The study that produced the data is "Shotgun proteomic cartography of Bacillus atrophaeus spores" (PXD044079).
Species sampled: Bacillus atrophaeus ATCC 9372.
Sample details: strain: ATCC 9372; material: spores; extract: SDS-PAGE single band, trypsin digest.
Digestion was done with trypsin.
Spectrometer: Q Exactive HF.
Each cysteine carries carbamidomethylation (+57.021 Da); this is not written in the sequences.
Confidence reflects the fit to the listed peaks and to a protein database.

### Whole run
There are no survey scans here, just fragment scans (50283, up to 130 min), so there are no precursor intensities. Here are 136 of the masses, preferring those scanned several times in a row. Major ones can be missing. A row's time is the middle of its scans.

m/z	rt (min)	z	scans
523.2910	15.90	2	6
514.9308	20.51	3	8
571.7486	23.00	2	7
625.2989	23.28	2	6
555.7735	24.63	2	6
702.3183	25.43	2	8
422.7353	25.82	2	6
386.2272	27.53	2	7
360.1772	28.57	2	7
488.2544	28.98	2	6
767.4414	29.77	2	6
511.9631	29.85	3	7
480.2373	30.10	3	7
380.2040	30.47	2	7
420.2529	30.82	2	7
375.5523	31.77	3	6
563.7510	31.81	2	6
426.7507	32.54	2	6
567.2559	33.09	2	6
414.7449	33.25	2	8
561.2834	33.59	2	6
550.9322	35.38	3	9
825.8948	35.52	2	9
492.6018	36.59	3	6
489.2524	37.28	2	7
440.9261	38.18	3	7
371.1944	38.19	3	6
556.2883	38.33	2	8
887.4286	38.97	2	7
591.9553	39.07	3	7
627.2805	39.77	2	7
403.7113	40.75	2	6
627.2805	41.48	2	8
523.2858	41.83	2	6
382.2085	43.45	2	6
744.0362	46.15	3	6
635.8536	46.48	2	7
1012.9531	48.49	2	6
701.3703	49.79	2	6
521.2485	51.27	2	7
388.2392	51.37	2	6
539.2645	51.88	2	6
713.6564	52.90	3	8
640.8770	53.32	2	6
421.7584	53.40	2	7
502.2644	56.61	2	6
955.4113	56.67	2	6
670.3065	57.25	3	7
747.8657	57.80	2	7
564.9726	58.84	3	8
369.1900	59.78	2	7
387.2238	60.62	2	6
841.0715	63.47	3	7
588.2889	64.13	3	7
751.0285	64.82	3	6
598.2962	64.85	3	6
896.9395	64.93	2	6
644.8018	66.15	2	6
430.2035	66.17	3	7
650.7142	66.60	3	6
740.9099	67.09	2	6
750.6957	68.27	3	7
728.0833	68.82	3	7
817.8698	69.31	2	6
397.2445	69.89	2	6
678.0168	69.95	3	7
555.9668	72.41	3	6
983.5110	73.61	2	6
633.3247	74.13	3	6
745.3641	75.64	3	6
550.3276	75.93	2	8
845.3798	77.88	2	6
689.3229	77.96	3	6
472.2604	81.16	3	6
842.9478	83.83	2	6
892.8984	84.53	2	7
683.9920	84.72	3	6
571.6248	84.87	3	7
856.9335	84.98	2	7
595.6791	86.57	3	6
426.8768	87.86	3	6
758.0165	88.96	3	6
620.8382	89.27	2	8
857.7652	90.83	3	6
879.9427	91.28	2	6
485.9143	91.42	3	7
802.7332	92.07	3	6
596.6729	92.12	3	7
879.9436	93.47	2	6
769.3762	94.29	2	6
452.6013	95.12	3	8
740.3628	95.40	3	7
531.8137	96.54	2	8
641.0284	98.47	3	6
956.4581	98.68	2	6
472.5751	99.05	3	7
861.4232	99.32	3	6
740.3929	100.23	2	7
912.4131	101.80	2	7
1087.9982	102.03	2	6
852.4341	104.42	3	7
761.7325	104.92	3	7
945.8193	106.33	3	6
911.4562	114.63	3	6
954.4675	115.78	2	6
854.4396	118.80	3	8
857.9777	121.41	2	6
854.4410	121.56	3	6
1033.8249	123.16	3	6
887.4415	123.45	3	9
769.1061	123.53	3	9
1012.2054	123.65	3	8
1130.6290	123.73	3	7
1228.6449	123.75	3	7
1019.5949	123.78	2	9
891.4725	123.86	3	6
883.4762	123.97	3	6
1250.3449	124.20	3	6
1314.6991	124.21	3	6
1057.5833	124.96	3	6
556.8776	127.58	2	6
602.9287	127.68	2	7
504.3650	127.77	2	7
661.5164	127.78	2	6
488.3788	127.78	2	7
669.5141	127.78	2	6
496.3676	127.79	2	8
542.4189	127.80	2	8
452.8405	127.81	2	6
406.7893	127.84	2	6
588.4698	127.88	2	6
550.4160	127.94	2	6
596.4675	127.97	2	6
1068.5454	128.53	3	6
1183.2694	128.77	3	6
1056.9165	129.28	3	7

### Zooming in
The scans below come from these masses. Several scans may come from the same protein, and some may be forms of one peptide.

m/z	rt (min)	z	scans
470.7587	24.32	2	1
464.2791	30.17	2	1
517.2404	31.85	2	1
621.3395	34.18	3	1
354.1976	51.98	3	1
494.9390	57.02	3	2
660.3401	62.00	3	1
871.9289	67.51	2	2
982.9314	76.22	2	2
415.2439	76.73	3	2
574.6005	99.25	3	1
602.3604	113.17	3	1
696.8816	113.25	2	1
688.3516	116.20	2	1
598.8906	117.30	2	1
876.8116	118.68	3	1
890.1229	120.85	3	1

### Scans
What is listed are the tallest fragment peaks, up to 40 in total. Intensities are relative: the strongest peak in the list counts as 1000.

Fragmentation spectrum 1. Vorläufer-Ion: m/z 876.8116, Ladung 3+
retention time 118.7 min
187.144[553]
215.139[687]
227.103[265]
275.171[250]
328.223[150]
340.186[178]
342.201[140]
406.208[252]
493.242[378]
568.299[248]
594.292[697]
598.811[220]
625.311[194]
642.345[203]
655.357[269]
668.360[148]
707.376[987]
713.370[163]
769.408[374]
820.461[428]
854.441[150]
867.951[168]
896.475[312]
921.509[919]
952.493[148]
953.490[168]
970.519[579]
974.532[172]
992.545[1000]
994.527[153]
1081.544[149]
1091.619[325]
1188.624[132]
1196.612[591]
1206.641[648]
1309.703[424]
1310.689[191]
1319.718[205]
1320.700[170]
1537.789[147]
Identified fragments: 187.144 is a2+, 215.139 is b2+, 227.103 is EP internal, 275.171 is y3+, 328.223 is b3+, 340.186 is PEI internal, 342.201 is IID internal, 406.208 is y4+, 493.242 is y5+, 568.299 is PEIID internal, 594.292 is y6+, 598.811 is b11++, 625.311 is b6-NH3+, 642.345 is b6+, 655.357 is b12++, 707.376 is y7+, 769.408 is b14++, 820.461 is y8+, 896.475 is b17-NH3++, 921.509 is y9+, 953.490 is b9-NH3+, 970.519 is b9+, 974.532 is y10-H2O+, 992.545 is y10+, 1091.619 is y11+, 1188.624 is y12-H2O+, 1196.612 is b11+, 1206.641 is y12+, 1309.703 is b12+, 1319.718 is y13+
Assignment: TLIENAAKEPEIIDVATLLTSMGAK
Certainty: confident, 99%

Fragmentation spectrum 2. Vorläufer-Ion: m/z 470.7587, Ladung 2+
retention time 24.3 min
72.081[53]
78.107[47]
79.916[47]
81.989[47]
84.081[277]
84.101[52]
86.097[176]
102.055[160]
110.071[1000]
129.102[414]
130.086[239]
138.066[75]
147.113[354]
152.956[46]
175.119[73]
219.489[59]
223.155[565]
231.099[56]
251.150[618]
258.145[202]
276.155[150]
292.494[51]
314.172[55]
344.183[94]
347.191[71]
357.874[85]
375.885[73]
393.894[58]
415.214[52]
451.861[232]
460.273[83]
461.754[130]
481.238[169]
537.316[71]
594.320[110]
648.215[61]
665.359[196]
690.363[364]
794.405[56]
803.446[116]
Identified fragments: 84.081 is imm(K-NH3), 86.097 is imm(L/I), 102.055 is imm(E), 110.071 is imm(H), 129.102 is y1-H2O+, 130.086 is y1-NH3+, 147.113 is y1+, 223.155 is a2+, 231.099 is TE internal, 251.150 is b2+, 258.145 is y2-H2O+, 276.155 is y2+, 314.172 is ELA internal, 344.183 is LTE internal, 347.191 is y3+, 415.214 is TELA internal, 460.273 is y4+, 461.754 is parent-H2O++, 481.238 is b4+, 594.320 is b5+, 665.359 is b6+, 690.363 is y6+, 794.405 is b7+, 803.446 is y7+
Assignment: HLTELAEK
Certainty: confident, 99%

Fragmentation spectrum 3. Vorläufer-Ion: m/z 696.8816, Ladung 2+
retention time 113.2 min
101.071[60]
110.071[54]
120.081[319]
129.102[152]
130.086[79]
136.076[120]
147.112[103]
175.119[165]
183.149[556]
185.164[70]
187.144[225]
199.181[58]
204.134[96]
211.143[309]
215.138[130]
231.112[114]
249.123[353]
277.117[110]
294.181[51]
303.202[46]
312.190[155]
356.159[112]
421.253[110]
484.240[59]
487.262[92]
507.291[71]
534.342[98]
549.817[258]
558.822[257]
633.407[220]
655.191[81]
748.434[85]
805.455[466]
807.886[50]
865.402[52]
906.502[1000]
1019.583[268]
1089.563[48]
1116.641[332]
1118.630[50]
Identified fragments: 120.081 is imm(F), 175.119 is y1+, 183.149 is PL-CO internal, 187.144 is LT-CO internal, 211.143 is PL internal, 215.138 is LT internal, 249.123 is a2+, 277.117 is b2+, 294.181 is PLT-H2O internal, 312.190 is PLT internal, 356.159 is b3-H2O+, 421.253 is y3+, 484.240 is PLTGD internal, 534.342 is y4+, 549.817 is y10-H2O++, 558.822 is y10++, 633.407 is y5+, 748.434 is y6+, 805.455 is y7+, 906.502 is y8+, 1019.583 is y9+, 1116.641 is y10+
Assignment: EFPLTGDVIFVR
Certainty: confident, 99%

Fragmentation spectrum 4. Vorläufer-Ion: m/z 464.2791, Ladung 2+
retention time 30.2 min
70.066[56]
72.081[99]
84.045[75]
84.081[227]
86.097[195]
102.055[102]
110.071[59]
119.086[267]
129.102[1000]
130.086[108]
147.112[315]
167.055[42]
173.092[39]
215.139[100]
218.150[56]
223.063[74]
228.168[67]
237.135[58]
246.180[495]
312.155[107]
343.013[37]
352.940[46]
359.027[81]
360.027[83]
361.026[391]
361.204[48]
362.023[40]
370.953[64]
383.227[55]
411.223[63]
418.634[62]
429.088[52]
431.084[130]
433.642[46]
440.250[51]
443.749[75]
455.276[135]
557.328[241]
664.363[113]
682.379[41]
Identified fragments: 70.066 is imm(P), 72.081 is imm(V), 84.045 is imm(E-H2O), 84.081 is imm(K-NH3), 86.097 is imm(L/I), 102.055 is a1+, 129.102 is y1-H2O+, 130.086 is y1-NH3+, 147.112 is y1+, 215.139 is a2+, 228.168 is y2-H2O+, 246.180 is y2+, 312.155 is PVD internal, 361.204 is y3+, 411.223 is PVDV internal, 440.250 is KPVD internal, 455.276 is parent-H2O++, 557.328 is y5+, 664.363 is b6-H2O+, 682.379 is b6+
Assignment: ELKPVDVK
Certainty: confident, 98%

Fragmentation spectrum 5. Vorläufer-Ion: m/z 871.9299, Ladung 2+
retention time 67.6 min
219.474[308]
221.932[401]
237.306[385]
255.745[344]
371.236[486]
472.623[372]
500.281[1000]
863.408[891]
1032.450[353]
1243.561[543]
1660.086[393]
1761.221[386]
Identified fragments: 371.236 is y3+, 500.281 is y4+, 863.408 is parent-NH3++, 1243.561 is b10+
Assignment: NQENMEIRLDEPVR
Certainty: possible, 60%
Could also be: other (possible, 40%)

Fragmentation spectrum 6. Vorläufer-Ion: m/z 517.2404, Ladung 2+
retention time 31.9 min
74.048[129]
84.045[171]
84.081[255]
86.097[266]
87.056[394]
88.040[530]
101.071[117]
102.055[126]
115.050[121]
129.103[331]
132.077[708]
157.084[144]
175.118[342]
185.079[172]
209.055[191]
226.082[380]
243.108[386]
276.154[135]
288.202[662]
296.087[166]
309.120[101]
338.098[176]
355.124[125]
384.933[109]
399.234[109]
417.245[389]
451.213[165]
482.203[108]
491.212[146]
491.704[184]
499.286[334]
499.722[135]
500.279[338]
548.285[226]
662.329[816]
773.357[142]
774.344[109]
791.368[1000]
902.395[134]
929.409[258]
Identified fragments: 84.045 is imm(E-H2O), 86.097 is imm(L/I), 87.056 is a1+, 101.071 is imm(Q), 102.055 is imm(E), 175.118 is y1+, 226.082 is b2-NH3+, 243.108 is b2+, 288.202 is y2+, 355.124 is b3-NH3+, 399.234 is y3-H2O+, 417.245 is y3+, 451.213 is y7-H2O++, 548.285 is y4+, 662.329 is y5+, 773.357 is y6-H2O+, 774.344 is y6-NH3+, 791.368 is y6+, 902.395 is y7-NH3+
Assignment: NQENMEIR
Certainty: confident, 99%

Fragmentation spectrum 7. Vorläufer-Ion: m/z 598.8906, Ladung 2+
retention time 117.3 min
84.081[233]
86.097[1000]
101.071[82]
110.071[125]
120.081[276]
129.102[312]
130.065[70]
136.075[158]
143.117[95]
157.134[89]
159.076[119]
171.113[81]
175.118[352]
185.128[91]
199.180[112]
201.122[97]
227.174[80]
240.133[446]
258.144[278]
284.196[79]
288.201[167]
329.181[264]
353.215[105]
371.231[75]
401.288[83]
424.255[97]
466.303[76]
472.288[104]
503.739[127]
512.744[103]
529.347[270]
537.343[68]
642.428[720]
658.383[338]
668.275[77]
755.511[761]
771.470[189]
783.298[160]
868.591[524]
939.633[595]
Identified fragments: 86.097 is imm(L/I), 101.071 is imm(Q), 143.117 is VA-CO internal, 157.134 is AL-CO internal, 159.076 is b2+, 171.113 is VA internal, 175.118 is y1+, 185.128 is AL internal, 199.180 is LL-CO internal, 227.174 is LL internal, 240.133 is b3-H2O+, 258.144 is b3+, 284.196 is VAL internal, 288.201 is y2+, 329.181 is b4+, 371.231 is SVAL internal, 401.288 is y3+, 424.255 is b5-H2O+, 529.347 is y4+, 537.343 is b6-H2O+, 642.428 is y5+, 755.511 is y6+, 868.591 is y7+, 939.633 is y8+
Assignment: ASVALLLQLIR
Certainty: confident, 99%

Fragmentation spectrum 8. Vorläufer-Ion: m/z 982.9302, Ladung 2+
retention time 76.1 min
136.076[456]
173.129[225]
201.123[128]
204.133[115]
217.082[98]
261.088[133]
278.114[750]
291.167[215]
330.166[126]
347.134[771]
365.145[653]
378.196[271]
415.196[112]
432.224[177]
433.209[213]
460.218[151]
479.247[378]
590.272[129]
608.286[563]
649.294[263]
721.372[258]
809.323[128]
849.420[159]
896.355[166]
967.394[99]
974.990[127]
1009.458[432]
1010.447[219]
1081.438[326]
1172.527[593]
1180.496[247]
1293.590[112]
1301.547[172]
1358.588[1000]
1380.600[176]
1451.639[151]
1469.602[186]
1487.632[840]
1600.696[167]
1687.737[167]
Identified fragments: 136.076 is imm(Y), 173.129 is SI-CO internal, 201.123 is SI internal, 204.133 is y2+, 261.088 is b2-NH3+, 278.114 is b2+, 291.167 is y3+, 330.166 is SIE internal, 347.134 is b3-H2O+, 365.145 is b3+, 378.196 is y4+, 460.218 is b4-H2O+, 479.247 is y5+, 590.272 is y6-H2O+, 608.286 is y6+, 721.372 is y7+, 849.420 is y8+, 1009.458 is y9+, 1172.527 is y10+, 1301.547 is y11+, 1358.588 is y12+, 1469.602 is b12-NH3+, 1487.632 is y13+, 1600.696 is y14+, 1687.737 is y15+
Assignment: YNSIEGEYCQIETSSGK
Certainty: confident, 99%

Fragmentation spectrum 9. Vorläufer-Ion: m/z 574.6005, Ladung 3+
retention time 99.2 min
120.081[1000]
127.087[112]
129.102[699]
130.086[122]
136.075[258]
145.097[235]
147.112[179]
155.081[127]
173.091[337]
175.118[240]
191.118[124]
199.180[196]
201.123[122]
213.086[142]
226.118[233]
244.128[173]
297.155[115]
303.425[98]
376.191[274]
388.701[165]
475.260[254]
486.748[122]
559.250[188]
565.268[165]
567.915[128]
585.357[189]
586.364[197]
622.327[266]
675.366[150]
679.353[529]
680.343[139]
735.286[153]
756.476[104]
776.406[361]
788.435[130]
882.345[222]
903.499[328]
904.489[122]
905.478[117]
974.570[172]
Identified fragments: -
Assignment: no peptide assigned

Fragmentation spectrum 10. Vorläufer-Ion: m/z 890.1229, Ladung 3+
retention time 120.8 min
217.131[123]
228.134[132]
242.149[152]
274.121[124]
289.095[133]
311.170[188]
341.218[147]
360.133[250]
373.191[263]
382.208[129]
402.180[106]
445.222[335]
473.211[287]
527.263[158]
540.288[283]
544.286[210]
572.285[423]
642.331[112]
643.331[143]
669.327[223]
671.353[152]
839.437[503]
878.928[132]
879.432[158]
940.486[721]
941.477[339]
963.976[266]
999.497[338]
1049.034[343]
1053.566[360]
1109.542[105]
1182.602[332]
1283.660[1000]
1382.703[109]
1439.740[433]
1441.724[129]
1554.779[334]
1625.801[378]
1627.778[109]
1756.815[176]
Identified fragments: 228.134 is VAG internal, 242.149 is AGL internal, 274.121 is CL internal, 289.095 is GAC internal, 341.218 is VAGL internal, 360.133 is b4+, 373.191 is CLV internal, 402.180 is GACL internal, 445.222 is a5+, 473.211 is b5+, 540.288 is y4+, 544.286 is a6+, 572.285 is b6+, 642.331 is y11++, 669.327 is y5+, 671.353 is b7+, 839.437 is y7+, 878.928 is y16++, 879.432 is y16++ isotope, 940.486 is y8+, 963.976 is y18++, 999.497 is y19++, 1049.034 is y20++, 1053.566 is y9+, 1182.602 is y10+, 1283.660 is y11+, 1382.703 is y12+, 1439.740 is y13+, 1554.779 is y14+, 1625.801 is y15+
Assignment: AGACLVVAGLMADGVTEITGLEHLDR
Certainty: confident, 98%

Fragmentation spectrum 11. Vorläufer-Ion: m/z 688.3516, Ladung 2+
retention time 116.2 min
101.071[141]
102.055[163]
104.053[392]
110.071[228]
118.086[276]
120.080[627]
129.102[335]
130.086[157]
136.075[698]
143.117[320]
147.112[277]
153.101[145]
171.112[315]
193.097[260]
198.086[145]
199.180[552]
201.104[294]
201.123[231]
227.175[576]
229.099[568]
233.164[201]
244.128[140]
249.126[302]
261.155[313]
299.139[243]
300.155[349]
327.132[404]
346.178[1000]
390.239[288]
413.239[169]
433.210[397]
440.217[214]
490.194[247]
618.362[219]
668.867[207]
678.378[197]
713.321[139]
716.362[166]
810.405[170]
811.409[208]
Identified fragments: 101.071 is imm(Q), 104.053 is imm(M), 118.086 is y1+, 136.075 is imm(Y), 199.180 is a2+, 227.175 is b2+, 249.126 is y2+, 346.178 is y3+, 390.239 is b3+, 433.210 is y4+, 440.217 is LYY internal, 490.194 is YYY internal, 716.362 is b5+
Assignment: LLYYYVQSPMV
Certainty: confident, 99%

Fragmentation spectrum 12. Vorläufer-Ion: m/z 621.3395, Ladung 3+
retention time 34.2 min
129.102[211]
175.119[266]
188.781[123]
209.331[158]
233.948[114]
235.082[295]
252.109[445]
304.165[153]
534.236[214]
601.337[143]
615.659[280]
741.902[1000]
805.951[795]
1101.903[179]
Identified fragments: 175.119 is y1+, 235.082 is b2-NH3+, 252.109 is b2+, 615.659 is parent-NH3+++, 741.902 is y14++, 805.951 is y15++
Assignment: NHKGGLIATLPGRNEER
Certainty: probable, 90%

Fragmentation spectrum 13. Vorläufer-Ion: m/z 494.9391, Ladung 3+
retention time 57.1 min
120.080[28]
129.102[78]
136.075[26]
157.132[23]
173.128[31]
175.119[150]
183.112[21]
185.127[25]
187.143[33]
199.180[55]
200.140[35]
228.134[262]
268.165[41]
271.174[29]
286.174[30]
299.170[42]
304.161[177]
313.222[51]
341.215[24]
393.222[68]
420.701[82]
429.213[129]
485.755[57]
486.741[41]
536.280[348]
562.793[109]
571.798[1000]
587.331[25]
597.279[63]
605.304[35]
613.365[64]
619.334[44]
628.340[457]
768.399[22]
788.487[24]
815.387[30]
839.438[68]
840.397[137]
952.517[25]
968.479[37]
Identified fragments: 157.132 is IA-CO internal, 175.119 is y1+, 185.127 is IA internal, 200.140 is a3+, 228.134 is b3+, 268.165 is LPG internal, 286.174 is IAT internal, 304.161 is y2+, 313.222 is a4+, 341.215 is b4+, 420.701 is y7-NH3++, 429.213 is y7++, 485.755 is y8++, 536.280 is y9++, 562.793 is y10-H2O++, 571.798 is y10++, 619.334 is y11-H2O++, 628.340 is y11++, 840.397 is y7-NH3+
Assignment: GGLIATLPGRNEER
Certainty: confident, 99%

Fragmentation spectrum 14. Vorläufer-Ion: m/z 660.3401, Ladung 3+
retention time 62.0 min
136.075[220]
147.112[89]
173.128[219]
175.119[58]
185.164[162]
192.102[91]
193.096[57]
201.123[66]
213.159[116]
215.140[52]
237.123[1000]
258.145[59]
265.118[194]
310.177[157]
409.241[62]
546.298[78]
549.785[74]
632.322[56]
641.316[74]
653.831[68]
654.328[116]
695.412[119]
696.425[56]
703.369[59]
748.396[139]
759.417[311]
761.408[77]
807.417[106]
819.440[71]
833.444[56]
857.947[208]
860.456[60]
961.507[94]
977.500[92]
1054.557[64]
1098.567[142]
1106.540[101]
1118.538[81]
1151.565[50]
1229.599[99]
Identified fragments: 136.075 is imm(Y), 147.112 is y1+, 215.140 is TI internal, 237.123 is a2+, 265.118 is b2+, 310.177 is y2+, 409.241 is y3+, 546.298 is y4+, 549.785 is y9++, 654.328 is parent-H2O+++, 807.417 is y14++, 833.444 is y7+, 857.947 is y15++, 961.507 is y8+, 1098.567 is y9+, 1229.599 is y10+
Assignment: TYTGTILMHQTSVHVYK
Certainty: confident, 99%

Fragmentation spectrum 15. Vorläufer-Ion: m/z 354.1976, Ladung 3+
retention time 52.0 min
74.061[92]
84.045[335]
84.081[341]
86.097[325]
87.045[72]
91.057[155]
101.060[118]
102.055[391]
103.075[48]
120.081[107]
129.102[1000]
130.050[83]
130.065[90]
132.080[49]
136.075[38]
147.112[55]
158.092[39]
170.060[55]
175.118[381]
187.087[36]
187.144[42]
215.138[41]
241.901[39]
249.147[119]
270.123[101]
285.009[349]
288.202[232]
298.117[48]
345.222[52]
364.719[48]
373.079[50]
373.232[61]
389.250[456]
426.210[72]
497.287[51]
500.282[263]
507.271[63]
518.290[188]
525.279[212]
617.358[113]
Identified fragments: 74.061 is imm(T), 84.045 is imm(E-H2O), 84.081 is imm(K-NH3), 86.097 is imm(L/I), 102.055 is a1+, 158.092 is y1-NH3+, 175.118 is y1+, 187.144 is TI-CO internal, 215.138 is TI internal, 288.202 is y2+, 298.117 is b2-H2O+, 364.719 is y6-NH3++, 373.232 is y6++, 389.250 is y3+, 426.210 is b3-H2O+, 500.282 is y4-H2O+, 518.290 is y4+, 525.279 is b4-H2O+, 617.358 is y5+
Assignment: EWKVETIR
Certainty: confident, 99%

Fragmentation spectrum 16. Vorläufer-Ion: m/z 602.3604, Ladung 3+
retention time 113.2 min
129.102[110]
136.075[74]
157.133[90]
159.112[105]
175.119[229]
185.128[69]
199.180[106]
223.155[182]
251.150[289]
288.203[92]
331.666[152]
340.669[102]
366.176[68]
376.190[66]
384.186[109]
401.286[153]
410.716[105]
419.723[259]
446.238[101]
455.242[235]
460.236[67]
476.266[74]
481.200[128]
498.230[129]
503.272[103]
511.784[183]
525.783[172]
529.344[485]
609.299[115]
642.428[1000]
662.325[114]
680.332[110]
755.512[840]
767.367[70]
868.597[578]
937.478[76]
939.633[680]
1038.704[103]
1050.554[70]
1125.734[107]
Against scan 7, this peptide measures about 608.29 Da heavier. Shared peaks include that scan's y1+, y2+, y3+, y4+, y5+, y6+, y7+ and y8+. Moved by the same mass: that scan's b2+ to 767.367 (b7+ here), b4+ to 937.478 (b9+ here).
Identified fragments: 157.133 is AL-CO internal, 175.119 is y1+, 185.128 is AL internal, 223.155 is a2+, 251.150 is b2+, 288.203 is y2+, 331.666 is b6-H2O++, 340.669 is b6++, 366.176 is b3+, 384.186 is b7++, 401.286 is y3+, 460.236 is b9-H2O++, 481.200 is b4+, 525.783 is b10++, 529.344 is y4+, 609.299 is b5+, 642.428 is y5+, 662.325 is b6-H2O+, 680.332 is b6+, 755.512 is y6+, 767.367 is b7+, 868.597 is y7+, 937.478 is b9+, 939.633 is y8+, 1038.704 is y9+, 1050.554 is b10+, 1125.734 is y10+
Assignment: HLDDKASVALLLQLIR
Certainty: confident, 99%

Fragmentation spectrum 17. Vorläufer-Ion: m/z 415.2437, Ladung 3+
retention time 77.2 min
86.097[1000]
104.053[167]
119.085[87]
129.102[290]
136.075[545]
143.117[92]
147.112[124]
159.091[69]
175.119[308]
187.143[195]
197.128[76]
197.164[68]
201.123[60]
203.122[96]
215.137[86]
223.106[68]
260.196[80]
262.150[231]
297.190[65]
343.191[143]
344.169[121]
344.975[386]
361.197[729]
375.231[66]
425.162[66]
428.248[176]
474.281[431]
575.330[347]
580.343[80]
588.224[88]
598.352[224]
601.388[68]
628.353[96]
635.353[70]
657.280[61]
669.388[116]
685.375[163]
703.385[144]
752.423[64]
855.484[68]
Identified fragments: 86.097 is imm(L/I), 159.091 is imm(W), 175.119 is y1+, 187.143 is TI-CO internal, 197.128 is TI-H2O internal, 215.137 is TI internal, 343.191 is y6-H2O++, 344.169 is y2-NH3+, 361.197 is y2+, 428.248 is b4+, 474.281 is y3+, 575.330 is y4+, 580.343 is b6-H2O+, 598.352 is b6+, 628.353 is y5-H2O+, 669.388 is b7+, 685.375 is y6-H2O+, 703.385 is y6+, 752.423 is b8-H2O+, 855.484 is y8-H2O+
Assignment: KLEGLGATIWR
Certainty: confident, 99%

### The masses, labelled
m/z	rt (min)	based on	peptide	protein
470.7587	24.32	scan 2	HLTELAEK	Endoglucanase (A0ABM5LUB2)
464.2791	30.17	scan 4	ELKPVDVK	murA
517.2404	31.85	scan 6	NQENMEIR	Endoglucanase (A0ABM5LUB2)
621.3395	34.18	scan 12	NHKGGLIATLPGRNEER	Endoglucanase (A0ABM5LUB2)
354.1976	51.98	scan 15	EWKVETIR	Endoglucanase (A0ABM5LUB2)
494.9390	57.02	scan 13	GGLIATLPGRNEER	Endoglucanase (A0ABM5LUB2)
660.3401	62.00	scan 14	TYTGTILMHQTSVHVYK	Endoglucanase (A0ABM5LUB2)
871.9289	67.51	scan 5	NQENMEIRLDEPVR (uncertain)	Endoglucanase (A0ABM5LUB2), if the peptide is right
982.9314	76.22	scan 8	YNSIEGEYCQIETSSGK	Endoglucanase (A0ABM5LUB2)
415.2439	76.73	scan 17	KLEGLGATIWR	murA
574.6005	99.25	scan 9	unlabelled	-
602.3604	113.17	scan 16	HLDDKASVALLLQLIR	Endoglucanase (A0ABM5LUB2)
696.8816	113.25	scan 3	EFPLTGDVIFVR	Na+/H+ antiporter (A0ABN3ZA87)
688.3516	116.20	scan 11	LLYYYVQSPMV	Endoglucanase (A0ABM5LUB2)
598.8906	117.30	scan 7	ASVALLLQLIR	Endoglucanase (A0ABM5LUB2)
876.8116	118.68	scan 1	TLIENAAKEPEIIDVATLLTSMGAK	murA
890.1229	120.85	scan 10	AGACLVVAGLMADGVTEITGLEHLDR	murA

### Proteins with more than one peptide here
- Scans 1, 4, 10 and 17: 4 peptides of UDP-N-acetylglucosamine 1-carboxyvinyltransferase (murA, A0ABM5M284). These scans cover residues 180-204, 288-295, 372-397 and 405-415 of its 429 residues.
- Scans 2, 6, 7, 8, 11, 12, 13, 14, 15 and 16: 10 peptides of Endoglucanase (BATR1942_02720, A0ABM5LUB2). These scans cover residues 37-61, 95-128, 136-143, 183-198, 273-280 and 336-346 of its 346 residues. Scan 5 may belong here too.